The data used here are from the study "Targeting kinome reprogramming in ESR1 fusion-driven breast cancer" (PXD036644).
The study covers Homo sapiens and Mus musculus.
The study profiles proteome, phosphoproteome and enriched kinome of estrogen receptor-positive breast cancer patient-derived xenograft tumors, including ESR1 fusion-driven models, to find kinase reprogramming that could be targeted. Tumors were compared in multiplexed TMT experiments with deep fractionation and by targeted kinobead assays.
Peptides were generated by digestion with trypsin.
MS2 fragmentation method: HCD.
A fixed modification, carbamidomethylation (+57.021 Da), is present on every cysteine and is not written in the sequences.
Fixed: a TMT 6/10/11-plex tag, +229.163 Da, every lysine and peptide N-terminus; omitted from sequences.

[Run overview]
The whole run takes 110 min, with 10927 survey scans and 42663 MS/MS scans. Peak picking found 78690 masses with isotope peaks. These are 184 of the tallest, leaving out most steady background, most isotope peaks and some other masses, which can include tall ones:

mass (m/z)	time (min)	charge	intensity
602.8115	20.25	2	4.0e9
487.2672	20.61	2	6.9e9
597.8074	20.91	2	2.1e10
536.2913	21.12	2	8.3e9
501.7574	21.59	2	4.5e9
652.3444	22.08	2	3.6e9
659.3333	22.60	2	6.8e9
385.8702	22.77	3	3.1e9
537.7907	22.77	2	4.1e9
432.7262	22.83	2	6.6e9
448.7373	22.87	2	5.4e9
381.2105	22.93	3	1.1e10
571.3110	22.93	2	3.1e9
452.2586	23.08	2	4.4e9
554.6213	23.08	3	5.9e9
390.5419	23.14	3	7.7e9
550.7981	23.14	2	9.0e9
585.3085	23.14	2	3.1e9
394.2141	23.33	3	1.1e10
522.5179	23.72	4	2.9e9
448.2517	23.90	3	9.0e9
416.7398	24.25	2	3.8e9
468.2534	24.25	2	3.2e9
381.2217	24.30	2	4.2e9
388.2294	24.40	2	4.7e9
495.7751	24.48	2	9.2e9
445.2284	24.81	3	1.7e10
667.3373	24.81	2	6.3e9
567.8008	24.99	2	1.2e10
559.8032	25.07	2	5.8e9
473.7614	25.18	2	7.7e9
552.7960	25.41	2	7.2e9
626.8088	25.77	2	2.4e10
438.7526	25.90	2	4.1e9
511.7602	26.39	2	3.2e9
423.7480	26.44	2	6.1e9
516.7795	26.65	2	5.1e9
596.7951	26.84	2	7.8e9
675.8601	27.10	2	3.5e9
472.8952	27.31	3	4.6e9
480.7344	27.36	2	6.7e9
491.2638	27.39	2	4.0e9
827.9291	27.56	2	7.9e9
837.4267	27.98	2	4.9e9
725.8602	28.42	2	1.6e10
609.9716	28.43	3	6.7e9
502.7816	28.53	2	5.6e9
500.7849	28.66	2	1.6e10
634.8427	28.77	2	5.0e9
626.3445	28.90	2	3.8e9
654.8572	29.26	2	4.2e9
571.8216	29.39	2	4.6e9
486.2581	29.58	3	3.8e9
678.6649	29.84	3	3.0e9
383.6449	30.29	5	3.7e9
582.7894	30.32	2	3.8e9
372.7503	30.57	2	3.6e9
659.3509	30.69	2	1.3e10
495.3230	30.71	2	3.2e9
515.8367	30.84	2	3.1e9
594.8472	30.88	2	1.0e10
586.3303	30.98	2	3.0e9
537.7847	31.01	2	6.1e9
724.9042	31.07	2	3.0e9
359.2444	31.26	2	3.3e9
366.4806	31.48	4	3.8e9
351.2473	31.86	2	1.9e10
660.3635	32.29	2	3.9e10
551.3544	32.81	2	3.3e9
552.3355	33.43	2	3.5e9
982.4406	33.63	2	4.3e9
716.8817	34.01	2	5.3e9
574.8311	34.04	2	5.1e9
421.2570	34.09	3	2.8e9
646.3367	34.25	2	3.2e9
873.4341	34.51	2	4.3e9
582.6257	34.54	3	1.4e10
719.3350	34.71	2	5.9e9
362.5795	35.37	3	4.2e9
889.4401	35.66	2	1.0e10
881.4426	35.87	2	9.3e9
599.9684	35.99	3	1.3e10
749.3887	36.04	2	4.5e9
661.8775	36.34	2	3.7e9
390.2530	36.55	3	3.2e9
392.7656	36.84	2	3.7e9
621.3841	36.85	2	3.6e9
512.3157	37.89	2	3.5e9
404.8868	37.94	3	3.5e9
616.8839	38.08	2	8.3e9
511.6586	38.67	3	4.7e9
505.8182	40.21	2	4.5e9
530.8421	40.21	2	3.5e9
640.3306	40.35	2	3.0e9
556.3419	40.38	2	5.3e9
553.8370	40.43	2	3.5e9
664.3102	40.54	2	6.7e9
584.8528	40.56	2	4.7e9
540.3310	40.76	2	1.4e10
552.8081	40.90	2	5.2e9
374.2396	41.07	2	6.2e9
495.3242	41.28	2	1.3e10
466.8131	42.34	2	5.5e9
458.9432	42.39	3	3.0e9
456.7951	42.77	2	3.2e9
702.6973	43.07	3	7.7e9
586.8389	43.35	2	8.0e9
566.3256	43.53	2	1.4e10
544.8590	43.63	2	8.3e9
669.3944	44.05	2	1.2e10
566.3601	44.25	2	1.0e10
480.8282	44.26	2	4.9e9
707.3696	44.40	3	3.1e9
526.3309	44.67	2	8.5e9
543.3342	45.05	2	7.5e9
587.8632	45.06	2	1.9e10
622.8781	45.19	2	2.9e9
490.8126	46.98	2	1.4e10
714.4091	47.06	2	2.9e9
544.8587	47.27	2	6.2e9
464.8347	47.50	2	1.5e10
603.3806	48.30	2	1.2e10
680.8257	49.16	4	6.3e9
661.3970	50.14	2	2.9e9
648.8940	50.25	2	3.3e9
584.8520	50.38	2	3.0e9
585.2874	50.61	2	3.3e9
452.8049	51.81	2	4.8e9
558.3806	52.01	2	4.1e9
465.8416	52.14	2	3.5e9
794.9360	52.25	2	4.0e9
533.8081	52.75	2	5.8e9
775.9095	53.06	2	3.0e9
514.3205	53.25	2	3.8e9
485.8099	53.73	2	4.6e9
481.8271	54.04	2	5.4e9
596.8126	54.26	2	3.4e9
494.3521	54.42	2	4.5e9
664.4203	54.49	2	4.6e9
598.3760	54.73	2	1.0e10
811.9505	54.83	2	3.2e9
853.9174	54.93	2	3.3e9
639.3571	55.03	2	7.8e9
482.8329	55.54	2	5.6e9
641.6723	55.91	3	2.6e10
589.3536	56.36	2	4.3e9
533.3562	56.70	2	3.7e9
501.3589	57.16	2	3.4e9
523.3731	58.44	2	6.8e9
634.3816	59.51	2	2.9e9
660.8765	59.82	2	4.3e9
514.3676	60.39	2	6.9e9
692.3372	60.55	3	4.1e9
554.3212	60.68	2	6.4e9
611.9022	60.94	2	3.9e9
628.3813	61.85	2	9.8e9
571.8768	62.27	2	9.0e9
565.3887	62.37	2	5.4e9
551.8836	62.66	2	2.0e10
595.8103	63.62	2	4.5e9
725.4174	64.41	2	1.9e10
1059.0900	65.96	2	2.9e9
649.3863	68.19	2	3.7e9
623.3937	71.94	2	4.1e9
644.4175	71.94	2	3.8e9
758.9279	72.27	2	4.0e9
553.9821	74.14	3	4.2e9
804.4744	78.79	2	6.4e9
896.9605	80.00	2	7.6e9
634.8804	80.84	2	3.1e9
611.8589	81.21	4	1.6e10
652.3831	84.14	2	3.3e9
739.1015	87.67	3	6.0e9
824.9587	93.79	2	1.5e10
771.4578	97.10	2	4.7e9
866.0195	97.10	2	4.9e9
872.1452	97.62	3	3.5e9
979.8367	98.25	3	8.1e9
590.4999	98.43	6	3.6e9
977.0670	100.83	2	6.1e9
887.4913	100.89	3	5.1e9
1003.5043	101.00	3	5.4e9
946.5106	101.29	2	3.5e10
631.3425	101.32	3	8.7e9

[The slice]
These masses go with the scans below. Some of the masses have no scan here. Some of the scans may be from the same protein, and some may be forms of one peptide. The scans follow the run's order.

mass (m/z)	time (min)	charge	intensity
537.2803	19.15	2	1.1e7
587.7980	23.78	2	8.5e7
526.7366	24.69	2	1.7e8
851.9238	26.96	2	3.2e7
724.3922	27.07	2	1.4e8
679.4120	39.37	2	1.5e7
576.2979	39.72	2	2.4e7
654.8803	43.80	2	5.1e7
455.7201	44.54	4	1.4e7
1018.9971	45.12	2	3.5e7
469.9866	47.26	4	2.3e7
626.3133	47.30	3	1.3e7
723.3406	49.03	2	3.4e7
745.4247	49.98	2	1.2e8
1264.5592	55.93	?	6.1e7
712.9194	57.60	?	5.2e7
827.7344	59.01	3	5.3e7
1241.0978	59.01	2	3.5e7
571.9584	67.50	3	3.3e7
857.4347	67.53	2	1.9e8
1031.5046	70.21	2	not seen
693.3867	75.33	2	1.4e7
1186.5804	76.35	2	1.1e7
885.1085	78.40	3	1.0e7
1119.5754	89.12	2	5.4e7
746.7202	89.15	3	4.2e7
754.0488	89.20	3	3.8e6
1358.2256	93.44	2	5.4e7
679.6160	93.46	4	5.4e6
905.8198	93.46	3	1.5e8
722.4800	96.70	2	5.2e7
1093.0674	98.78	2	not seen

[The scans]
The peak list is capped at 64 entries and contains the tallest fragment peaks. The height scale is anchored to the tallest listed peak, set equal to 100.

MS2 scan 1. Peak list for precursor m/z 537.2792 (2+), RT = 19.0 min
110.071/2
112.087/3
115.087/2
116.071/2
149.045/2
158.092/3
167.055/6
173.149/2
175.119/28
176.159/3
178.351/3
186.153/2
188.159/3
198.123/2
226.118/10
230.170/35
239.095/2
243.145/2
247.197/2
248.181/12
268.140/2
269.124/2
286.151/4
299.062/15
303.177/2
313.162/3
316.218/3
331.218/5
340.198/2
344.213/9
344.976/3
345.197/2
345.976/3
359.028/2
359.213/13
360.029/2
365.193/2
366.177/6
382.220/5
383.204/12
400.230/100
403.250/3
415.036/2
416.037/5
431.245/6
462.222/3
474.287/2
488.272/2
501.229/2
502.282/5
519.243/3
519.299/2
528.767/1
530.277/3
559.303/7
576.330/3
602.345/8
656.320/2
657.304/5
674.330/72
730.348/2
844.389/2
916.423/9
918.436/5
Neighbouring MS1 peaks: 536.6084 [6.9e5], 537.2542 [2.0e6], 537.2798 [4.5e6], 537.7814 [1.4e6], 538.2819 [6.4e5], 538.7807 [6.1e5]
Peptide call: NSAGDPQR [near certain, 99%]
Protein: Mucin-2 (Fcgbp, E9Q9C6, Mus musculus)
Fragment annotation: 112.087 (Imm-R-NH3), 158.092 (y1-NH3), 175.119 (y1), 198.123 (int(PQ-CO)), 226.118 (int(PQ)), 230.170 (whole tag), 286.151 (y2-NH3), 303.177 (y2), 316.218 (a1), 344.213 (b1), 382.220 (y3-H2O), 383.204 (y3-NH3), 400.230 (y3), 403.250 (a2), 431.245 (b2), 474.287 (a3), 502.282 (b3), 528.767 (precursor-NH3++), 559.303 (b4), 656.320 (b5-H2O), 657.304 (b5-NH3), 674.330 (b5), 730.348 (y7)

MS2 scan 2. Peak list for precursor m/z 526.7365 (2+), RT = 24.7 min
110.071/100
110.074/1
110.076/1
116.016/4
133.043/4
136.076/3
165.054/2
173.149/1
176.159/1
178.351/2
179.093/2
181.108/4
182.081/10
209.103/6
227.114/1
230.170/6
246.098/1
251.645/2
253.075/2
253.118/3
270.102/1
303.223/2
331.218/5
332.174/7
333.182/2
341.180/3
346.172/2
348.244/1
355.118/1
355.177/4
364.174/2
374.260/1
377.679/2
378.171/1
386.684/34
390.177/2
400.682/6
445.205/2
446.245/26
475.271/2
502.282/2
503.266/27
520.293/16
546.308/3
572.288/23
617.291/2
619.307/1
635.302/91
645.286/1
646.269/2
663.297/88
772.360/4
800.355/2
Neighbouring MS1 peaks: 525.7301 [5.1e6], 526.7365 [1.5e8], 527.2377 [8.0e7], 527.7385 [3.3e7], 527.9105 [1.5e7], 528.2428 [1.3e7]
Peptide call: TDGCHAY [near certain, 98%]
Protein: Adenylyl cyclase-associated protein 1 (Cap1, P40124, Mus musculus)
Fragment annotation: 110.071 (Imm-H), 133.043 (Imm-C(cam)), 136.076 (Imm-Y), 181.108 (int(HA-CO)), 182.081 (y1), 209.103 (int(HA)), 230.170 (whole tag), 253.118 (y2), 303.223 (a1), 331.218 (b1), 355.118 (int(GCH)), 390.177 (y3), 400.682 (b5++), 446.245 (b2), 475.271 (a3), 503.266 (b3), 635.302 (a4), 645.286 (b4-H2O), 663.297 (b4), 772.360 (a5), 800.355 (b5)

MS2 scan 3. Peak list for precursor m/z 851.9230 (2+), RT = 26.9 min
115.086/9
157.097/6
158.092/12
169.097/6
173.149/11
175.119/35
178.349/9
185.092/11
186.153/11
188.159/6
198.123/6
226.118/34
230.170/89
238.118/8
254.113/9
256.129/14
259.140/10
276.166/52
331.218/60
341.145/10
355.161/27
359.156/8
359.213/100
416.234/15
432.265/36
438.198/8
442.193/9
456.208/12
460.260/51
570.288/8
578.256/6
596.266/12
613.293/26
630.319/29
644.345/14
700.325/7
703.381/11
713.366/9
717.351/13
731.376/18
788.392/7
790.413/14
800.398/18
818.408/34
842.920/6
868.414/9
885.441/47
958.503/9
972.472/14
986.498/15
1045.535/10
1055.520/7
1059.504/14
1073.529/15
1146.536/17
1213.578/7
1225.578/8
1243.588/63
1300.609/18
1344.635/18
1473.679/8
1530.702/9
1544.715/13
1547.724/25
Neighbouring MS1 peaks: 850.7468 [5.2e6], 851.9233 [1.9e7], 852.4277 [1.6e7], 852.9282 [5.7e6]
Peptide call: ETPSSSPASPQETR [near certain, 99%]
Protein: Sorbin and SH3 domain-containing protein 1 (SORBS1, Q9BX66)
Fragment annotation: 157.097 (int(PS-CO)), 158.092 (y1-NH3), 169.097 (int(PA)), 175.119 (y1), 185.092 (int(PS)), 198.123 (int(PQ-CO)), 226.118 (int(PQ)), 230.170 (whole tag), 238.118 (int(SPA-H2O)), 256.129 (int(SPA)), 259.140 (y2-NH3), 276.166 (y2), 331.218 (a1), 341.145 (int(QET-H2O)), 355.161 (int(PQE)), 359.156 (int(QET)), 359.213 (b1), 432.265 (a2), 442.193 (int(SPQE)), 456.208 (int(PQET)), 460.260 (b2), 613.293 (y5-NH3), 630.319 (y5), 644.345 (b4), 700.325 (y6-NH3), 703.381 (a5), 713.366 (b5-H2O), 717.351 (y6), 731.376 (b5), 788.392 (y7), 790.413 (a6), 800.398 (b6-H2O), 818.408 (b6), 842.920 (precursor-H2O++), 868.414 (y8-NH3), 885.441 (y8), 958.503 (a8), 972.472 (y9), 986.498 (b8), 1045.535 (a9), 1055.520 (b9-H2O), 1059.504 (y10), 1073.529 (b9), 1146.536 (y11), 1225.578 (y12-H2O), 1243.588 (y12), 1344.635 (y13)

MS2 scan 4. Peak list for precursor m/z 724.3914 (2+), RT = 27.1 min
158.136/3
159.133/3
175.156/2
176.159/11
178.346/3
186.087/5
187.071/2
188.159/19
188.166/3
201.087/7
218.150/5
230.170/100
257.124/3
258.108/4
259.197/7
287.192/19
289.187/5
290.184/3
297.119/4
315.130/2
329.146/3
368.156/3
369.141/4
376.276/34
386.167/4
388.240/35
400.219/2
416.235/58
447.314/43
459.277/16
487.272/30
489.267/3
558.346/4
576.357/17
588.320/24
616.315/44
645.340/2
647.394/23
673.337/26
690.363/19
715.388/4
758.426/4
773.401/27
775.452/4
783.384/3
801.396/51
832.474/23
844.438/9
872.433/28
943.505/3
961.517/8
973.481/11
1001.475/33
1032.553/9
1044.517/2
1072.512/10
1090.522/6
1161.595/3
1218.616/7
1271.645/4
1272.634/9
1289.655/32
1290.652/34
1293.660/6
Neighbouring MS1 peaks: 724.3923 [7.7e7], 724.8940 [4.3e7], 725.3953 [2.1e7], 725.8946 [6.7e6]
Peptide call: GEAEGQAEAK [near certain, 99%]
Protein: Cell growth regulator with EF hand domain protein 1 (CGREF1, Q99674)
Fragment annotation: 186.087 (int(GQ)), 187.071 (int(EG)), 201.087 (int(EA)), 230.170 (whole tag), 257.124 (int(GQA)), 258.108 (int(AEG)), 259.197 (a1), 287.192 (b1), 297.119 (int(EGQ-H2O)), 315.130 (int(EGQ)), 329.146 (int(QAE)), 376.276 (y1), 386.167 (int(AEGQ)), 388.240 (a2), 416.235 (b2), 447.314 (y2), 459.277 (a3), 487.272 (b3), 558.346 (y3-H2O), 576.357 (y3), 588.320 (a4), 616.315 (b4), 645.340 (a5), 647.394 (y4), 673.337 (b5), 715.388 (precursor-H2O++), 758.426 (y5-NH3), 773.401 (a6), 775.452 (y5), 783.384 (b6-H2O), 801.396 (b6), 832.474 (y6), 844.438 (a7), 872.433 (b7), 943.505 (y7-H2O), 961.517 (y7), 973.481 (a8), 1001.475 (b8), 1032.553 (y8), 1044.517 (a9), 1072.512 (b9), 1161.595 (y9)

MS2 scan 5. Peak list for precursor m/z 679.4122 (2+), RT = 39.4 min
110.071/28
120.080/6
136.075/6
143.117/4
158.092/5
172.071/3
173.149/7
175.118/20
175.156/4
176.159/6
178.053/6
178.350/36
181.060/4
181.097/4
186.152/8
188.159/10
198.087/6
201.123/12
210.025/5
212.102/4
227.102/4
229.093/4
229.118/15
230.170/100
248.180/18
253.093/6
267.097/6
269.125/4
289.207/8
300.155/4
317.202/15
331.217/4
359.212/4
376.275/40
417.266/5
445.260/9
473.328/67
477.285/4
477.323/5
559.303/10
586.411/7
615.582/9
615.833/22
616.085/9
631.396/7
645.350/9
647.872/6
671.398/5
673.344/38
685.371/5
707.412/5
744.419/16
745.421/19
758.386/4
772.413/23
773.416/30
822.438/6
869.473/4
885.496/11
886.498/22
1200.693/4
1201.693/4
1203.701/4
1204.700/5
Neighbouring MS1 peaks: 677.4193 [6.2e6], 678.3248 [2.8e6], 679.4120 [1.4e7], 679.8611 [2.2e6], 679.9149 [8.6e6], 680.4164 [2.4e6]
Peptide call: SQNNVLPK [near certain, 99%]
Protein: Probable helicase senataxin (SETX, Q7Z333)
Fragment annotation: 230.170 (whole tag), 289.207 (a1), 317.202 (b1), 376.275 (y1), 417.266 (a2), 445.260 (b2), 473.328 (y2), 559.303 (b3), 586.411 (y3), 645.350 (a4), 673.344 (b4), 744.419 (a5), 772.413 (b5), 885.496 (b6)

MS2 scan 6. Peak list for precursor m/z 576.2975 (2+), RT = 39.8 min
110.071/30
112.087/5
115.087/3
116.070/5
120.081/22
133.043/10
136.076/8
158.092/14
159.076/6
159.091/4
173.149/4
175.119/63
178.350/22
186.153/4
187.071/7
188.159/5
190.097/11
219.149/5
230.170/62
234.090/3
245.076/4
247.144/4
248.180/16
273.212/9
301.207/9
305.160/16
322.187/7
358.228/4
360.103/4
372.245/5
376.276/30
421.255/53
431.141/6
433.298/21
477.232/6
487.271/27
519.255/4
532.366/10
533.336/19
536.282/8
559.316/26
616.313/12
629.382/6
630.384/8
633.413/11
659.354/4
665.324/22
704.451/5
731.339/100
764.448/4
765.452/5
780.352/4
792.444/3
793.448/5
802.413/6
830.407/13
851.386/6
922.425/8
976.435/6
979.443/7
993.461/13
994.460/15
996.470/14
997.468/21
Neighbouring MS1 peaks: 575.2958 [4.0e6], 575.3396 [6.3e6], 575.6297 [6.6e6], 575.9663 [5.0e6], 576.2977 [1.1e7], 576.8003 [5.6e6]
Peptide call: AADEDVFR [near certain, 99%]
Protein: Probable helicase senataxin (SETX, Q7Z333)
Fragment annotation: 112.087 (Imm-R-NH3), 120.081 (Imm-F), 158.092 (y1-NH3), 159.076 (int(AD-CO)), 175.119 (y1), 187.071 (int(AD)), 219.149 (int(VF-CO)), 230.170 (whole tag), 245.076 (int(DE)), 247.144 (int(VF)), 273.212 (a1), 301.207 (b1), 305.160 (y2-NH3), 322.187 (y2), 360.103 (int(DED)), 372.245 (b2), 421.255 (y3), 431.141 (int(ADED)), 487.271 (b3), 519.255 (y4-NH3), 536.282 (y4), 616.313 (b4), 665.324 (y5), 731.339 (b5), 780.352 (y6), 802.413 (a6), 830.407 (b6), 851.386 (y7)

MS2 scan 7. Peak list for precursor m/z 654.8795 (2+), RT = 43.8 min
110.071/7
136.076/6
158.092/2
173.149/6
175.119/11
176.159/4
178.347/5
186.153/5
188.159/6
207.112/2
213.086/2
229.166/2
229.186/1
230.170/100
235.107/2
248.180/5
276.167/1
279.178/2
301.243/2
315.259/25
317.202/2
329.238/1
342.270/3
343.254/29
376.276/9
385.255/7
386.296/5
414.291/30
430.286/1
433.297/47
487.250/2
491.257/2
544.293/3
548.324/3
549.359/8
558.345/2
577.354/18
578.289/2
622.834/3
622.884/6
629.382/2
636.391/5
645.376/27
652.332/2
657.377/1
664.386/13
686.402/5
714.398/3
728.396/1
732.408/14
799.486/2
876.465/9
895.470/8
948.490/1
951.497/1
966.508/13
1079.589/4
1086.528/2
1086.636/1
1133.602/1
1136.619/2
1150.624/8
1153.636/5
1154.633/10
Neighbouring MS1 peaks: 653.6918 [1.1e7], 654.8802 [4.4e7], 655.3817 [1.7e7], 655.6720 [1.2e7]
Peptide call: IAYSPDGK [near certain, 99%]
Protein: Superkiller complex protein 8 (SKIC8, Q9GZS3)
Fragment annotation: 136.076 (Imm-Y), 207.112 (int(AY-CO)), 213.086 (int(PD)), 230.170 (whole tag), 235.107 (int(AY)), 315.259 (a1), 343.254 (b1), 376.276 (y1), 386.296 (a2), 414.291 (b2), 433.297 (y2), 548.324 (y3), 549.359 (a3), 577.354 (b3), 636.391 (a4), 645.376 (y4), 664.386 (b4), 714.398 (y5-H2O), 732.408 (y5), 876.465 (b6), 895.470 (y6), 948.490 (y7-H2O), 966.508 (y7)

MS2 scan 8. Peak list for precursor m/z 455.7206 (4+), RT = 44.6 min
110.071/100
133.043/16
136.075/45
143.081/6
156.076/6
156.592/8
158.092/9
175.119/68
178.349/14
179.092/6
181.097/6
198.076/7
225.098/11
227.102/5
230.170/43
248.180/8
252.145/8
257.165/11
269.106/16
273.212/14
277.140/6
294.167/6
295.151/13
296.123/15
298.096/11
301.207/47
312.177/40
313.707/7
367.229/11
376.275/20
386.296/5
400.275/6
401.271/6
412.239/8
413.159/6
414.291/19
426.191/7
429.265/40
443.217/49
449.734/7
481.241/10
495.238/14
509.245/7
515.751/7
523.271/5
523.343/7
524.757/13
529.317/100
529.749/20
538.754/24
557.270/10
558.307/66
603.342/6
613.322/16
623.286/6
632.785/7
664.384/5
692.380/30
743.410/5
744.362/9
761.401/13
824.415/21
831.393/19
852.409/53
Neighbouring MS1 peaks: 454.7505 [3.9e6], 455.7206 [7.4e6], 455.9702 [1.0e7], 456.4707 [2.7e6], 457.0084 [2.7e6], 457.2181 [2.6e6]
Peptide call: ALDYCHSMGIMHR [near certain, 99%]
Protein: Casein kinase II subunit alpha (CSNK2A1, P68400) (or a close relative)
Fragment annotation: 110.071 (Imm-H), 133.043 (Imm-C(cam)), 136.075 (Imm-Y), 156.592 (y2++), 158.092 (y1-NH3), 175.119 (y1), 225.098 (int(HS)), 230.170 (whole tag), 269.106 (int(MH)), 273.212 (a1), 294.167 (y2-H2O), 295.151 (y2-NH3), 298.096 (int(CH)), 301.207 (b1), 312.177 (y2), 386.296 (a2), 413.159 (int(HSMG)), 414.291 (b2), 426.191 (y3-NH3), 443.217 (y3), 495.238 (b6++), 529.317 (b3), 529.749 (b7-H2O++), 538.754 (b7++), 613.322 (y5), 632.785 (b9++), 664.384 (a4), 692.380 (b4), 744.362 (y6), 824.415 (a5), 831.393 (y7), 852.409 (b5)

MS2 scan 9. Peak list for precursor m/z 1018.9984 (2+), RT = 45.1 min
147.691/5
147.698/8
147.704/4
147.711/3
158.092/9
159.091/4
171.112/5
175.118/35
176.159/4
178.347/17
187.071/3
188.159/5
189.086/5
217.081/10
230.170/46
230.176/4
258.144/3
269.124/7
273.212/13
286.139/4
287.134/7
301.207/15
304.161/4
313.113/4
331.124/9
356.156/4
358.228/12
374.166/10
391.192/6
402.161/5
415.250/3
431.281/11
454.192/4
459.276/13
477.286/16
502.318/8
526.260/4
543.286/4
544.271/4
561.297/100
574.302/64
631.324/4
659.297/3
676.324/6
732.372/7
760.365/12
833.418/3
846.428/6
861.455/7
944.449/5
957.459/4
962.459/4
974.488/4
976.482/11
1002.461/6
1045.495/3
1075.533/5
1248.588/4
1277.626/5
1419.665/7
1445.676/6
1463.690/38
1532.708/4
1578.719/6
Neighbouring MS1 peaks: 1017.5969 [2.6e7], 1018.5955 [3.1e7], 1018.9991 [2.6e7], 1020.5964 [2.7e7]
Peptide call: AGTDGETTTQGLDGLSER [near certain, 99%]
Protein: Fructose-bisphosphate aldolase C (ALDOC, P09972)
Fragment annotation: 158.092 (y1-NH3), 171.112 (int(GL)), 175.118 (y1), 187.071 (int(GE)), 189.086 (int(TD-CO)), 217.081 (int(TD)), 230.170 (whole tag), 258.144 (int(GLS)), 273.212 (a1), 286.139 (int(GLD)), 287.134 (y2-NH3), 301.207 (b1), 304.161 (y2), 331.124 (int(GTDG)), 358.228 (b2), 374.166 (y3-NH3), 391.192 (y3), 431.281 (a3), 459.276 (b3), 543.286 (y5-H2O), 544.271 (y5-NH3), 561.297 (y5), 574.302 (b4), 631.324 (b5), 659.297 (y6-NH3), 676.324 (y6), 732.372 (a6), 760.365 (b6), 846.428 (y8), 944.449 (b8-H2O), 957.459 (y9-NH3), 962.459 (b8), 974.488 (y9), 1045.495 (b9-H2O), 1075.533 (y10), 1248.588 (b11), 1277.626 (y12), 1445.676 (y14-H2O), 1463.690 (y14), 1578.719 (y15)

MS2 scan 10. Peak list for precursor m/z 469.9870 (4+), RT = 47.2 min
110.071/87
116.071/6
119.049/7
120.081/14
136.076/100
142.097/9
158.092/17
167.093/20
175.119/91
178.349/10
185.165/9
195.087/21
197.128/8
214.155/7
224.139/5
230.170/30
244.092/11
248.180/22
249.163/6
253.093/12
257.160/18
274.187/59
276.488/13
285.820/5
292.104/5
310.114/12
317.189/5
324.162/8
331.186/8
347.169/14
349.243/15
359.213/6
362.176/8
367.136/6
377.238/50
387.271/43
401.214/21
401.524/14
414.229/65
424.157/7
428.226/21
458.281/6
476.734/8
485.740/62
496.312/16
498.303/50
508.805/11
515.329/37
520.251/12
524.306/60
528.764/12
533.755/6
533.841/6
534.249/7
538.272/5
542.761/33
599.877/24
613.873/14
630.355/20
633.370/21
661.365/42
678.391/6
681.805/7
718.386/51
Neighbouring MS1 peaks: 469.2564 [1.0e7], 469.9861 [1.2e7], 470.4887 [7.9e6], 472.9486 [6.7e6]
Peptide call: FFHGHDNYDQLVR [near certain, 99%]
Protein: Casein kinase II subunit alpha (CSNK2A1, P68400)
Fragment annotation: 110.071 (Imm-H), 120.081 (Imm-F), 136.076 (Imm-Y), 158.092 (y1-NH3), 167.093 (int(HG-CO)), 175.119 (y1), 195.087 (int(HG)), 230.170 (whole tag), 244.092 (int(DQ)), 253.093 (int(HD)), 257.160 (y2-NH3), 274.187 (y2), 285.820 (b5+++), 310.114 (int(GHD)), 324.162 (b6+++), 331.186 (b3++), 349.243 (a1), 362.176 (b7+++), 367.136 (int(HDN)), 377.238 (b1), 387.271 (y3), 424.157 (int(GHDN)), 428.226 (b5++), 476.734 (b6-H2O++), 485.740 (b6++), 496.312 (a2), 498.303 (y4-NH3), 515.329 (y4), 524.306 (b2), 533.755 (b7-H2O++), 534.249 (b7-NH3++), 542.761 (b7++), 630.355 (y5), 633.370 (a3), 661.365 (b3), 681.805 (b9++), 718.386 (b4)

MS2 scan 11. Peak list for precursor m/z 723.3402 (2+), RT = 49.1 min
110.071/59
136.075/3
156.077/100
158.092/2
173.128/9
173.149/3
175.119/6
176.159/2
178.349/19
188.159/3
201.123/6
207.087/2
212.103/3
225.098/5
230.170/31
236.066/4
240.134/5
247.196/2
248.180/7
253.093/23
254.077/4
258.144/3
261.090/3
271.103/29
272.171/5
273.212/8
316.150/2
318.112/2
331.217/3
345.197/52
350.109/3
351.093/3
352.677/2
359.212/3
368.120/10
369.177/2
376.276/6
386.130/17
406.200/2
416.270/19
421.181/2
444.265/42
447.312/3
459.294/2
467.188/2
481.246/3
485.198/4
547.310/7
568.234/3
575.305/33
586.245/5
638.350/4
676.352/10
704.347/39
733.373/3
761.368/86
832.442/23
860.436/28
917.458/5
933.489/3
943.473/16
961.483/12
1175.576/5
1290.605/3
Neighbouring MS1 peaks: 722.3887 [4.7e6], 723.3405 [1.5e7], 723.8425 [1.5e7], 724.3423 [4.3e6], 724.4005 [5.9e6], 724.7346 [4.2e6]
Peptide call: DVMEGVTVDDH [near certain, 99%]
Protein: DBIRD complex subunit ZNF326 (ZNF326, Q5BKZ1)
Fragment annotation: 110.071 (Imm-H), 156.077 (y1), 173.128 (int(VT-CO)), 201.123 (int(VT)), 230.170 (whole tag), 240.134 (int(GVT-H2O)), 253.093 (y2-H2O), 258.144 (int(GVT)), 261.090 (int(ME)), 271.103 (y2), 316.150 (int(TVD)), 318.112 (int(MEG)), 345.197 (b1), 368.120 (y3-H2O), 386.130 (y3), 416.270 (a2), 444.265 (b2), 467.188 (y4-H2O), 485.198 (y4), 547.310 (a3), 568.234 (y5-H2O), 575.305 (b3), 586.245 (y5), 676.352 (a4), 704.347 (b4), 733.373 (a5), 761.368 (b5), 832.442 (a6), 860.436 (b6), 933.489 (a7), 943.473 (b7-H2O), 961.483 (b7), 1175.576 (b9), 1290.605 (b10)

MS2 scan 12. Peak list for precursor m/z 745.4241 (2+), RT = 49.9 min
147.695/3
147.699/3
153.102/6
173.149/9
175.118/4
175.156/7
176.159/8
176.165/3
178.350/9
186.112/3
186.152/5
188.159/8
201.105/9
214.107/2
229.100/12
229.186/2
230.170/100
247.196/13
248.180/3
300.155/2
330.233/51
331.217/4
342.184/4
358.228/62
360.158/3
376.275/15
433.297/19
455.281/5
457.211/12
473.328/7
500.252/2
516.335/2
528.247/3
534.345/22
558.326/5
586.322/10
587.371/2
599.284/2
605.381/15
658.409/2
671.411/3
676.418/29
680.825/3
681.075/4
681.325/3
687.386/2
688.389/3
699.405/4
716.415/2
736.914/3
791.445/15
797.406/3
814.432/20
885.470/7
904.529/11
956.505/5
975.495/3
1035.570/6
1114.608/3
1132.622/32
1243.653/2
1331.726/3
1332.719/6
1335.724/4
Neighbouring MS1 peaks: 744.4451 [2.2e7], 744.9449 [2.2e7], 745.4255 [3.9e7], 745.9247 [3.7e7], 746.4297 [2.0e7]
Peptide call: QPMLDAATGK [near certain, 99%]
Protein: Negative elongation factor E (NELFE, P18615)
Fragment annotation: 201.105 (int(PM-CO)), 229.100 (int(PM)), 230.170 (whole tag), 300.155 (int(LDA)), 330.233 (a1), 342.184 (int(PML)), 358.228 (b1), 360.158 (int(MLD)), 376.275 (y1), 433.297 (y2), 455.281 (b2), 457.211 (int(PMLD)), 516.335 (y3-H2O), 528.247 (int(PMLDA)), 534.345 (y3), 558.326 (a3), 586.322 (b3), 587.371 (y4-H2O), 599.284 (int(PMLDAA)), 605.381 (y4), 658.409 (y5-H2O), 671.411 (a4), 676.418 (y5), 699.405 (b4), 736.914 (precursor-NH3++), 791.445 (y6), 797.406 (b5-NH3), 814.432 (b5), 885.470 (b6), 904.529 (y7), 956.505 (b7), 1035.570 (y8), 1114.608 (y9-H2O), 1132.622 (y9)

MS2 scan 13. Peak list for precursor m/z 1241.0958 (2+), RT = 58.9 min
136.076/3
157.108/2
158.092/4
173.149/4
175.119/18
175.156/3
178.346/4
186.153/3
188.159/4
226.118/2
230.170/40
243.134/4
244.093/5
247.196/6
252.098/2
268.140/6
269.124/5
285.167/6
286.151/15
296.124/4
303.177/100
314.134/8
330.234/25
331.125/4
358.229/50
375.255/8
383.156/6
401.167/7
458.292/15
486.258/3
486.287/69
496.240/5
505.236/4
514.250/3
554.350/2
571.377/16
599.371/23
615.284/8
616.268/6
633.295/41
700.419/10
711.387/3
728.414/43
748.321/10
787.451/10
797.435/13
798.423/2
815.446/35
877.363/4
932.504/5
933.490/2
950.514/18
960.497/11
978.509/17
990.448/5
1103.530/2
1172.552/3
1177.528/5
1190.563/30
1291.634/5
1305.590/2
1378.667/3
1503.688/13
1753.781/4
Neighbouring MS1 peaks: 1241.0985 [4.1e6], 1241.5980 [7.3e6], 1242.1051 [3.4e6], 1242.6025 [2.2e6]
Peptide call: QQIESYPTDSILEDQSDQR [near certain, 99%]
Protein: SWI/SNF-related matrix-associated actin-dependent regulator of chromatin subfamily B member 1 (SMARCB1, Q12824)
Fragment annotation: 136.076 (Imm-Y), 157.108 (y1-H2O), 158.092 (y1-NH3), 175.119 (y1), 230.170 (whole tag), 243.134 (int(IE)), 244.093 (int(DQ)), 285.167 (y2-H2O), 286.151 (y2-NH3), 296.124 (int(PTD-H2O)), 303.177 (y2), 314.134 (int(PTD)), 330.234 (a1), 331.125 (int(DQS)), 358.229 (b1), 401.167 (int(PTDS)), 458.292 (a2), 486.287 (b2), 505.236 (y4), 514.250 (int(PTDSI)), 571.377 (a3), 599.371 (b3), 615.284 (y5-H2O), 616.268 (y5-NH3), 633.295 (y5), 700.419 (a4), 711.387 (b4-NH3), 728.414 (b4), 748.321 (y6), 787.451 (a5), 797.435 (b5-H2O), 798.423 (b5-NH3), 815.446 (b5), 877.363 (y7), 950.514 (a6), 960.497 (b6-H2O), 978.509 (b6), 990.448 (y8), 1103.530 (y9), 1172.552 (y10-H2O), 1190.563 (y10), 1291.634 (b9), 1305.590 (y11), 1378.667 (b10), 1503.688 (y13), 1753.781 (y15)

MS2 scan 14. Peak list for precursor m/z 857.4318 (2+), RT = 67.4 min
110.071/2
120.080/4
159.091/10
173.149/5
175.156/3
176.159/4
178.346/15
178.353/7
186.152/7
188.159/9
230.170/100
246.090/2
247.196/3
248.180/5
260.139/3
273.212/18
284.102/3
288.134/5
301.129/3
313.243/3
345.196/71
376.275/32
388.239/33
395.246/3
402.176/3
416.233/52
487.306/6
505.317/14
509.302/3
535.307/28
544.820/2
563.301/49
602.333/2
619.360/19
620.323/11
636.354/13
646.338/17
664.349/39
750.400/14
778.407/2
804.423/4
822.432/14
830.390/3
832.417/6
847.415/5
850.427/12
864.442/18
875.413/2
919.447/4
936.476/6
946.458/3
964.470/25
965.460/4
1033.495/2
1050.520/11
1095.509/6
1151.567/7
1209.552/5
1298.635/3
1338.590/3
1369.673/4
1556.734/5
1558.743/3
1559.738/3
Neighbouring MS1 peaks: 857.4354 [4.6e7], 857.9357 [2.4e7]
Peptide call: DAFTWNMNEK [near certain, 99%]
Protein: SWI/SNF-related matrix-associated actin-dependent regulator of chromatin subfamily B member 1 (SMARCB1, Q12824)
Fragment annotation: 120.080 (Imm-F), 159.091 (Imm-W), 230.170 (whole tag), 246.090 (int(NM)), 260.139 (int(TW-CO)), 288.134 (int(TW)), 301.129 (int(WN)), 345.196 (b1), 376.275 (y1), 388.239 (a2), 402.176 (int(TWN)), 416.233 (b2), 487.306 (y2-H2O), 505.317 (y2), 535.307 (a3), 563.301 (b3), 602.333 (y3-NH3), 619.360 (y3), 636.354 (a4), 646.338 (b4-H2O), 664.349 (b4), 750.400 (y4), 822.432 (a5), 832.417 (b5-H2O), 847.415 (y5-NH3), 850.427 (b5), 864.442 (y5), 936.476 (a6), 946.458 (b6-H2O), 964.470 (b6), 1033.495 (y6-NH3), 1050.520 (y6), 1095.509 (b7), 1151.567 (y7), 1209.552 (b8), 1298.635 (y8), 1338.590 (b9), 1369.673 (y9)

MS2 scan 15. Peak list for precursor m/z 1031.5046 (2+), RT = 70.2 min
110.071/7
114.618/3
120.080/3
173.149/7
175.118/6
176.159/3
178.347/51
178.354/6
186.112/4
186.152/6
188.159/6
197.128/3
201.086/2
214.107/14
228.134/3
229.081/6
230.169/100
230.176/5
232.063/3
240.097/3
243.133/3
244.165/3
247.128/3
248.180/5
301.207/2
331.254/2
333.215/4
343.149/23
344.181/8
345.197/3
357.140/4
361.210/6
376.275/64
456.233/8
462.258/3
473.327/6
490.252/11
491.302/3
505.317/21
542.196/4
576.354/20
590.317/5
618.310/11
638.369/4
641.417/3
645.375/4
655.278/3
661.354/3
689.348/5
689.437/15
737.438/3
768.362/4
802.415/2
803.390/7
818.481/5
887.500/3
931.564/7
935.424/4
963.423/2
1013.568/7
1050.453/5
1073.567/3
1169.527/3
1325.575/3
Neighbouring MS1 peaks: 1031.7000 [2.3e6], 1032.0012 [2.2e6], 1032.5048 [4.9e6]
Peptide call: MEQANCSFQVFDK [near certain, 99%]
Protein: Probable helicase senataxin (SETX, Q7Z333)
Fragment annotation: 120.080 (Imm-F), 230.169 (whole tag), 333.215 (a1), 361.210 (b1), 376.275 (y1), 462.258 (a2), 490.252 (b2), 491.302 (y2), 590.317 (a3), 618.310 (b3), 638.369 (y3), 661.354 (a4), 689.348 (b4), 737.438 (y4), 803.390 (b5), 935.424 (a6), 963.423 (b6), 1050.453 (b7), 1325.575 (b9)

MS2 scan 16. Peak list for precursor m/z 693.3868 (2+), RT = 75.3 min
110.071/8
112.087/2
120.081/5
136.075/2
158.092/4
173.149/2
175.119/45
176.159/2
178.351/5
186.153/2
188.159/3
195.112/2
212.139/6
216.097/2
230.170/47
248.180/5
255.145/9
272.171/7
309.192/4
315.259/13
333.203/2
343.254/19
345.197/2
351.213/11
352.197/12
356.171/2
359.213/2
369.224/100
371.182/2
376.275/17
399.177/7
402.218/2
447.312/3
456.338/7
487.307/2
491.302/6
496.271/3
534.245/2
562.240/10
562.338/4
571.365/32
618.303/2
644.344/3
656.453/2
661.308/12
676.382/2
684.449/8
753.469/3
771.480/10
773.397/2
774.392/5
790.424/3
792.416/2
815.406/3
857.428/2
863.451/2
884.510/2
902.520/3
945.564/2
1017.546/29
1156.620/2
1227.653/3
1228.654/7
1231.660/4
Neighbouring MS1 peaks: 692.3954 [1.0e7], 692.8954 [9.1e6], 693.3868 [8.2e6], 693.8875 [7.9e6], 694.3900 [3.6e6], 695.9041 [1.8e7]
Peptide call: IIDLSMDPPR [near certain, 99%]
Protein: Negative elongation factor E (NELFE, P18615)
Fragment annotation: 112.087 (Imm-R-NH3), 158.092 (y1-NH3), 175.119 (y1), 195.112 (int(PP)), 230.170 (whole tag), 255.145 (y2-NH3), 272.171 (y2), 315.259 (a1), 343.254 (b1), 351.213 (y3-H2O), 352.197 (y3-NH3), 369.224 (y3), 456.338 (b2), 571.365 (b3), 656.453 (a4), 684.449 (b4), 753.469 (b5-H2O), 771.480 (b5), 815.406 (y7), 884.510 (b6-H2O), 902.520 (b6), 1017.546 (b7)

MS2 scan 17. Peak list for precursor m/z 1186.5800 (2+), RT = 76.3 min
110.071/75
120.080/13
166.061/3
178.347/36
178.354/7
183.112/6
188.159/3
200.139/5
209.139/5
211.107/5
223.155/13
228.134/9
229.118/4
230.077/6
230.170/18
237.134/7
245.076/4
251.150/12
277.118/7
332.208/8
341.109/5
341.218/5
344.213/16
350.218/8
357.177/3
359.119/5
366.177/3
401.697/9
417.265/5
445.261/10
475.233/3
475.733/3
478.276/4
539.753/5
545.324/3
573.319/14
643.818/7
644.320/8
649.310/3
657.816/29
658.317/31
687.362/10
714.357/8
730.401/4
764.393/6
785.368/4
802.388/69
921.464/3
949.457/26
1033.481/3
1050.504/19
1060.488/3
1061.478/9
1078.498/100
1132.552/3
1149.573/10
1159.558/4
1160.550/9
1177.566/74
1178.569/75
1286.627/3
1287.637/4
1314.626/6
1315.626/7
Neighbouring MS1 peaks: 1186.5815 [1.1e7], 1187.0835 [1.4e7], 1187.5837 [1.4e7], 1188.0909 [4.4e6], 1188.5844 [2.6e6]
Peptide call: NTQNDFEVHIVQVENDEI [near certain, 98%]
Protein: Cell growth regulator with EF hand domain protein 1 (CGREF1, Q99674)
Fragment annotation: 110.071 (Imm-H), 120.080 (Imm-F), 200.139 (int(VQ-CO)), 209.139 (int(VH-CO)), 211.107 (int(EV-H2O)), 223.155 (int(HI-CO)), 228.134 (int(VQ)), 229.118 (int(EV)), 230.077 (int(ND)), 230.170 (whole tag), 237.134 (int(VH)), 245.076 (int(DE)), 251.150 (int(HI)), 277.118 (int(FE)), 341.109 (int(END-H2O)), 341.218 (int(IVQ)), 344.213 (b1), 350.218 (int(VHI)), 357.177 (int(QVE)), 359.119 (int(END)), 366.177 (int(EVH)), 417.265 (a2), 445.261 (b2), 478.276 (int(HIVQ)), 545.324 (a3), 573.319 (b3), 657.816 (b9++), 658.317 (b9++ iso1), 687.362 (b4), 714.357 (b10++), 785.368 (b5-NH3), 802.388 (b5), 921.464 (a6), 949.457 (b6), 1050.504 (a7), 1060.488 (b7-H2O), 1061.478 (b7-NH3), 1078.498 (b7), 1149.573 (a8), 1159.558 (b8-H2O), 1160.550 (b8-NH3), 1177.566 (b8), 1178.569 (y10-NH3), 1286.627 (a9), 1287.637 (a9 iso1), 1314.626 (b9), 1315.626 (b9 iso1)

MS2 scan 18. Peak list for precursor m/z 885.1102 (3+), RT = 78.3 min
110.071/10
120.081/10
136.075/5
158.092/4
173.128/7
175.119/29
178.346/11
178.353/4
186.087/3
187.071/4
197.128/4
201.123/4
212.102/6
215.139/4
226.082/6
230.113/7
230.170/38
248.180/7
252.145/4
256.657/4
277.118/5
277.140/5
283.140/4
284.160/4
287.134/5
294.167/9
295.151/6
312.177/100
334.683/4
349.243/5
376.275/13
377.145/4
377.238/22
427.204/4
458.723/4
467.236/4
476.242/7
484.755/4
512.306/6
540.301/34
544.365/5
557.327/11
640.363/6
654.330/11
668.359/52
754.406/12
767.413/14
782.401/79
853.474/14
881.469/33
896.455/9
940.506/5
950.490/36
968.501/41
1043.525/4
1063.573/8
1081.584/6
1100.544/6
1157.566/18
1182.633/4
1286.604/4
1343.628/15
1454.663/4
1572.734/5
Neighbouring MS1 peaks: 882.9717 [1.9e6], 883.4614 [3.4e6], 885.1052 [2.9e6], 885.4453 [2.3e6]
Peptide call: FYQNVSITQGEGGFEINLDHR [near certain, 99%]
Protein: ATP synthase mitochondrial F1 complex assembly factor 2 (ATPAF2, Q8N5M1)
Fragment annotation: 110.071 (Imm-H), 120.081 (Imm-F), 136.075 (Imm-Y), 158.092 (y1-NH3), 173.128 (int(SI-CO)), 175.119 (y1), 186.087 (int(QG)), 187.071 (int(GE)), 197.128 (int(IT-H2O)), 201.123 (int(SI)), 212.102 (int(TQ-H2O)), 215.139 (int(IT)), 230.113 (int(TQ)), 230.170 (whole tag), 277.118 (int(FE)), 287.134 (int(TQG)), 294.167 (y2-H2O), 295.151 (y2-NH3), 312.177 (y2), 349.243 (a1), 377.238 (b1), 427.204 (y3), 512.306 (a2), 540.301 (b2), 640.363 (a3), 654.330 (y5), 668.359 (b3), 754.406 (a4), 767.413 (y6), 782.401 (b4), 853.474 (a5), 881.469 (b5), 896.455 (y7), 940.506 (a6), 950.490 (b6-H2O), 968.501 (b6), 1043.525 (y8), 1063.573 (b7-H2O), 1081.584 (b7), 1100.544 (y9), 1157.566 (y10), 1182.633 (b8), 1286.604 (y11), 1343.628 (y12), 1454.663 (y13-NH3), 1572.734 (y14)

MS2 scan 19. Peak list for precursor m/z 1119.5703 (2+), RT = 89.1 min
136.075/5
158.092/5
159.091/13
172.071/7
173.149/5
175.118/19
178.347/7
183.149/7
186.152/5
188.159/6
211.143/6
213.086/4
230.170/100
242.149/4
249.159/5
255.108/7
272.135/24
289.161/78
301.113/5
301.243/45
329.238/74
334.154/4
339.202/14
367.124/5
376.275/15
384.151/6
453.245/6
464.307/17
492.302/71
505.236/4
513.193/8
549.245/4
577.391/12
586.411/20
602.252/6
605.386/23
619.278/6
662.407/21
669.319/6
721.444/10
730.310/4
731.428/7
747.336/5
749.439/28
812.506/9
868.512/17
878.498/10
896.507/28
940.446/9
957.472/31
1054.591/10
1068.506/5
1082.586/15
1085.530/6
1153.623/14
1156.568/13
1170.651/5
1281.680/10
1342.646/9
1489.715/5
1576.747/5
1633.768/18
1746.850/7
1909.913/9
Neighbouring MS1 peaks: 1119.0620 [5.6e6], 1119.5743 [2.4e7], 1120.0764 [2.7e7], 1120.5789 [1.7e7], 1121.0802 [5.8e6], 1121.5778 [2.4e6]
Peptide call: VYIGSFWAQPLQNTDNR [very likely, 90%]
Protein: EH domain-containing protein 4 (EHD4, Q9H223)
Fragment annotation: 136.075 (Imm-Y), 158.092 (y1-NH3), 159.091 (Imm-W), 175.118 (y1), 183.149 (int(PL-CO)), 211.143 (int(PL)), 230.170 (whole tag), 242.149 (int(LQ)), 272.135 (y2-NH3), 289.161 (y2), 301.243 (a1), 329.238 (b1), 334.154 (int(FW)), 339.202 (int(QPL)), 453.245 (int(PLQN)), 464.307 (a2), 492.302 (b2), 505.236 (y4), 577.391 (a3), 602.252 (y5-NH3), 605.386 (b3), 619.278 (y5), 662.407 (b4), 669.319 (int(PLQNTD)), 721.444 (a5), 730.310 (y6-NH3), 731.428 (b5-H2O), 747.336 (y6), 749.439 (b5), 868.512 (a6), 878.498 (b6-H2O), 896.507 (b6), 940.446 (y8-NH3), 957.472 (y8), 1054.591 (a7), 1068.506 (y9-NH3), 1082.586 (b7), 1085.530 (y9), 1153.623 (b8), 1156.568 (y10), 1281.680 (b9), 1342.646 (y11), 1489.715 (y12), 1576.747 (y13), 1633.768 (y14), 1746.850 (y15), 1909.913 (y16)

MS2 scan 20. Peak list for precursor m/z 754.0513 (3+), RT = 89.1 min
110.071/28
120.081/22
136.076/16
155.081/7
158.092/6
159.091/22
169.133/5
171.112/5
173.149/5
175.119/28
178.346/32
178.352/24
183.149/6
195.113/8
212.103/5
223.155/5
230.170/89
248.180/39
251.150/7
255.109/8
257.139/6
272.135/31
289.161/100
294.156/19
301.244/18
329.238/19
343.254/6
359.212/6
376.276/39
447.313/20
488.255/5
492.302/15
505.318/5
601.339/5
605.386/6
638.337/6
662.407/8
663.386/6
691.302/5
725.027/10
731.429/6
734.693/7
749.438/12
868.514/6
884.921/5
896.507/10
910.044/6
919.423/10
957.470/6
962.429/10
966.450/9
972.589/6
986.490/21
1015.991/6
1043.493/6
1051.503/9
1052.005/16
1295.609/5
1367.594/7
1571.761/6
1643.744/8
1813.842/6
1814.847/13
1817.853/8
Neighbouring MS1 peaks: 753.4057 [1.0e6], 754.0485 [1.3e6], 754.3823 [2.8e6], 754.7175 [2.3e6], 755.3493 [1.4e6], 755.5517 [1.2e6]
Relative to scan 19, this peptide measures about 22.01 Da heavier. Recurring here: scan 19's b1, b2, b3, b4, b5, b6, y1 and y2.
Peptide call: VYIGSFWAQPLQNTDNR with a sodium ion in place of a proton (+21.982 Da) (unlocalised) [very likely, 90%]
Protein: EH domain-containing protein 4 (EHD4, Q9H223)
Fragment annotation: 120.081 (Imm-F), 136.076 (Imm-Y), 158.092 (y1-NH3), 159.091 (Imm-W), 175.119 (y1), 230.170 (whole tag), 255.109 (y4-H2O++), 272.135 (y2-NH3), 289.161 (y2), 301.244 (a1), 329.238 (b1), 492.302 (b2), 605.386 (b3), 662.407 (b4), 691.302 (int(PLQNTD[Cation:Na])), 731.429 (b5-H2O), 749.438 (b5), 868.514 (a6), 884.921 (y15++), 896.507 (b6), 962.429 (y8-NH3), 966.450 (y16++)

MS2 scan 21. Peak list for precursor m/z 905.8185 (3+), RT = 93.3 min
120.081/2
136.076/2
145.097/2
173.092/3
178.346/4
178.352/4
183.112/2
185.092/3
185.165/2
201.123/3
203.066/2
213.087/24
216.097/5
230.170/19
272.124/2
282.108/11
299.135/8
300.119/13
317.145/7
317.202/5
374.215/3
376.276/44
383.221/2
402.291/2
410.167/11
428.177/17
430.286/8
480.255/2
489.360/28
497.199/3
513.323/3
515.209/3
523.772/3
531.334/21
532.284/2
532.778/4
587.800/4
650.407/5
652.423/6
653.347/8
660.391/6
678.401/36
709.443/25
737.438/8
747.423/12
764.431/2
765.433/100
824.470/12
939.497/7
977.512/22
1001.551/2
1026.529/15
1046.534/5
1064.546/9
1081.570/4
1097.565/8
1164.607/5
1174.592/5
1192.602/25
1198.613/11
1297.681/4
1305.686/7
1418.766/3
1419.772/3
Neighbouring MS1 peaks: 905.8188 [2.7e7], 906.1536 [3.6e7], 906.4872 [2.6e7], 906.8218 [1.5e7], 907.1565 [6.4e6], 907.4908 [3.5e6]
Peptide call: SLTFSPDSQLLVTASDDGYIK [near certain, 99%]
Protein: Superkiller complex protein 8 (SKIC8, Q9GZS3)
Fragment annotation: 120.081 (Imm-F), 136.076 (Imm-Y), 145.097 (int(TA-CO)), 173.092 (int(TA)), 183.112 (int(VT-H2O)), 185.092 (int(SP)), 201.123 (int(VT)), 203.066 (int(DS)), 213.087 (int(PD)), 216.097 (int(SQ)), 230.170 (whole tag), 282.108 (int(SPD-H2O)), 300.119 (int(SPD)), 317.202 (b1), 376.276 (y1), 402.291 (a2), 428.177 (int(PDSQ)), 430.286 (b2), 489.360 (y2), 513.323 (b3-H2O), 531.334 (b3), 650.407 (a4), 652.423 (y3), 660.391 (b4-H2O), 678.401 (b4), 709.443 (y4), 737.438 (a5), 747.423 (b5-H2O), 765.433 (b5), 824.470 (y5), 939.497 (y6), 977.512 (b7), 1026.529 (y7), 1046.534 (b8-H2O), 1064.546 (b8), 1097.565 (y8), 1164.607 (a9), 1174.592 (b9-H2O), 1192.602 (b9), 1198.613 (y9), 1297.681 (y10), 1305.686 (b10), 1418.766 (b11), 1419.772 (b11 iso1)

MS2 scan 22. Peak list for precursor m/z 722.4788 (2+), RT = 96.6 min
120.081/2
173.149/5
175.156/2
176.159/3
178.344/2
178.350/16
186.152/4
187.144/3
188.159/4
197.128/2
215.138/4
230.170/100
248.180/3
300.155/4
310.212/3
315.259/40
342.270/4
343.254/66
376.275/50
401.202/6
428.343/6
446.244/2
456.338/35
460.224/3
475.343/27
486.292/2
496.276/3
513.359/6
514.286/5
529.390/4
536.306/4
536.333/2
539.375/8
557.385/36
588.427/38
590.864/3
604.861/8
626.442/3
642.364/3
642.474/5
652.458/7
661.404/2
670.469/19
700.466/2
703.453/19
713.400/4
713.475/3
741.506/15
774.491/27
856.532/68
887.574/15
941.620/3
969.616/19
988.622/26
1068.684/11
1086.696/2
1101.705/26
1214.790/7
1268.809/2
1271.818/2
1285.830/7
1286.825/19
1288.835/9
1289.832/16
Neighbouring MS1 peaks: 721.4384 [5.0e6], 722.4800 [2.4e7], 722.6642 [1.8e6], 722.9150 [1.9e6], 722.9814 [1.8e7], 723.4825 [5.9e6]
Peptide call: IITLADIVK [near certain, 99%]
Protein: Casein kinase II subunit alpha (CSNK2A1, P68400) (or a close relative)
Fragment annotation: 187.144 (int(IT-CO)), 197.128 (int(IT-H2O)), 215.138 (int(IT)), 230.170 (whole tag), 300.155 (int(LAD)), 315.259 (a1), 343.254 (b1), 376.275 (y1), 401.202 (int(TLAD)), 428.343 (a2), 456.338 (b2), 475.343 (y2), 529.390 (a3), 539.375 (b3-H2O), 557.385 (b3), 588.427 (y3), 642.474 (a4), 652.458 (b4-H2O), 670.469 (b4), 703.453 (y4), 713.475 (precursor-H2O++), 741.506 (b5), 774.491 (y5), 856.532 (b6), 887.574 (y6), 941.620 (a7), 969.616 (b7), 988.622 (y7), 1068.684 (b8), 1101.705 (y8)

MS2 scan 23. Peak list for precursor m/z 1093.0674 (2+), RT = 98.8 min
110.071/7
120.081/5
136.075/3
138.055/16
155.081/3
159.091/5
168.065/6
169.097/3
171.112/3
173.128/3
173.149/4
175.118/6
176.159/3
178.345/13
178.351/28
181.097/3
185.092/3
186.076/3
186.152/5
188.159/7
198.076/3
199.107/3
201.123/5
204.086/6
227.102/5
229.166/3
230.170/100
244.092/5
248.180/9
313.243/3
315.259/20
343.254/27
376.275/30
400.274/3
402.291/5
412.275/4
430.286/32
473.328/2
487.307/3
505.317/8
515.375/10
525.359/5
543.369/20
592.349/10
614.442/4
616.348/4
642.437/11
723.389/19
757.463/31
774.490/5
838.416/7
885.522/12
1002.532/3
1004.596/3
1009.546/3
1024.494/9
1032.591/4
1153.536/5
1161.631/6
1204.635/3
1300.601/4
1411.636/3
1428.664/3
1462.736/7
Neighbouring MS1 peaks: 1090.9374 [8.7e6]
Peptide call: ISLVDQFEWDMSEK [near certain, 99%]
Protein: SWI/SNF-related matrix-associated actin-dependent regulator of chromatin subfamily B member 1 (SMARCB1, Q12824)
Fragment annotation: 120.081 (Imm-F), 159.091 (Imm-W), 173.128 (int(SL-CO)), 201.123 (int(SL)), 230.170 (whole tag), 244.092 (int(DQ)), 315.259 (a1), 343.254 (b1), 376.275 (y1), 402.291 (a2), 412.275 (b2-H2O), 430.286 (b2), 487.307 (y2-H2O), 505.317 (y2), 515.375 (a3), 525.359 (b3-H2O), 543.369 (b3), 592.349 (y3), 614.442 (a4), 642.437 (b4), 723.389 (y4), 757.463 (b5), 838.416 (y5), 885.522 (b6), 1004.596 (a7), 1024.494 (y6), 1032.591 (b7), 1153.536 (y7), 1161.631 (b8), 1300.601 (y8), 1411.636 (y9-NH3), 1428.664 (y9), 1462.736 (b10)

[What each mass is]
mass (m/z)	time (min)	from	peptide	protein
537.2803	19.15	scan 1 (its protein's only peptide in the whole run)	NSAGDPQR	Fcgbp (rests on one peptide)
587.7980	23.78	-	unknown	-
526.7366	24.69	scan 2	TDGCHAY	Cap1
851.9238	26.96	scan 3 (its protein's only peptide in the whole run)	ETPSSSPASPQETR	SORBS1 (rests on one peptide)
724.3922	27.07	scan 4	GEAEGQAEAK	CGREF1
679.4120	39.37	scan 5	SQNNVLPK	SETX
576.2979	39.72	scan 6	AADEDVFR	SETX
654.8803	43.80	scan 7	IAYSPDGK	SKIC8
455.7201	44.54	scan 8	ALDYCHSMGIMHR	CSNK2A1 (or a close relative)
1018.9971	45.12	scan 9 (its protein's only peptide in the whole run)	AGTDGETTTQGLDGLSER	ALDOC (rests on one peptide)
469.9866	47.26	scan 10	FFHGHDNYDQLVR	CSNK2A1
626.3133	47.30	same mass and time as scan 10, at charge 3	FFHGHDNYDQLVR	CSNK2A1
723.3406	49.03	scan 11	DVMEGVTVDDH	ZNF326
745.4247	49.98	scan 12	QPMLDAATGK	NELFE
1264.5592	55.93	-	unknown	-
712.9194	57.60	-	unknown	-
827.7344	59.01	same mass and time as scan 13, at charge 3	QQIESYPTDSILEDQSDQR	SMARCB1
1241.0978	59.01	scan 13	QQIESYPTDSILEDQSDQR	SMARCB1
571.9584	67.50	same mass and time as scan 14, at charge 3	DAFTWNMNEK	SMARCB1
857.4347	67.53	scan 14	DAFTWNMNEK	SMARCB1
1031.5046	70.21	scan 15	MEQANCSFQVFDK	SETX
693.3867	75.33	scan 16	IIDLSMDPPR	NELFE
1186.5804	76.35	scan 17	NTQNDFEVHIVQVENDEI	CGREF1
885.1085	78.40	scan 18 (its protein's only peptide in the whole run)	FYQNVSITQGEGGFEINLDHR	ATPAF2 (rests on one peptide)
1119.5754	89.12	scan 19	VYIGSFWAQPLQNTDNR	EHD4
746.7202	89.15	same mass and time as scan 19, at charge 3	VYIGSFWAQPLQNTDNR	EHD4
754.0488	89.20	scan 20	VYIGSFWAQPLQNTDNR with a sodium ion in place of a proton (+21.982 Da) (unlocalised)	EHD4
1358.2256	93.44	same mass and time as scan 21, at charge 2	SLTFSPDSQLLVTASDDGYIK	SKIC8
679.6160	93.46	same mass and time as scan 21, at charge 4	SLTFSPDSQLLVTASDDGYIK	SKIC8
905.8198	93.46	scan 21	SLTFSPDSQLLVTASDDGYIK	SKIC8
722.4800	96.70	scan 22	IITLADIVK	CSNK2A1 (or a close relative)
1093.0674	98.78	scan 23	ISLVDQFEWDMSEK	SMARCB1

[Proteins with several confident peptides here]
- Scans 4 and 17: 2 peptides of Cell growth regulator with EF hand domain protein 1 (CGREF1, Q99674). These scans cover residues 223-232 and 301-318 of its 318 residues.
- Scans 5, 6 and 15: 3 peptides of Probable helicase senataxin (SETX, Q7Z333). These scans cover residues 140-152, 858-865 and 1573-1580 of its 2677 residues.
- Scans 7 and 21: 2 peptides of Superkiller complex protein 8 (SKIC8, Q9GZS3). These scans cover residues 154-161 and 195-215 of its 305 residues.
- Scans 8, 10 and 22: 3 peptides of Casein kinase II subunit alpha (CSNK2A1, P68400). These scans cover residues 94-102, 143-155 and 232-244 of its 391 residues. 2 of the peptides could also come from a close relative.
- Scans 12 and 16: 2 peptides of Negative elongation factor E (NELFE, P18615). These scans cover residues 286-295 and 333-342 of its 380 residues.
- Scans 13, 14 and 23: 3 peptides of SWI/SNF-related matrix-associated actin-dependent regulator of chromatin subfamily B member 1 (SMARCB1, Q12824). These scans cover residues 202-211, 243-261 and 273-286 of its 385 residues.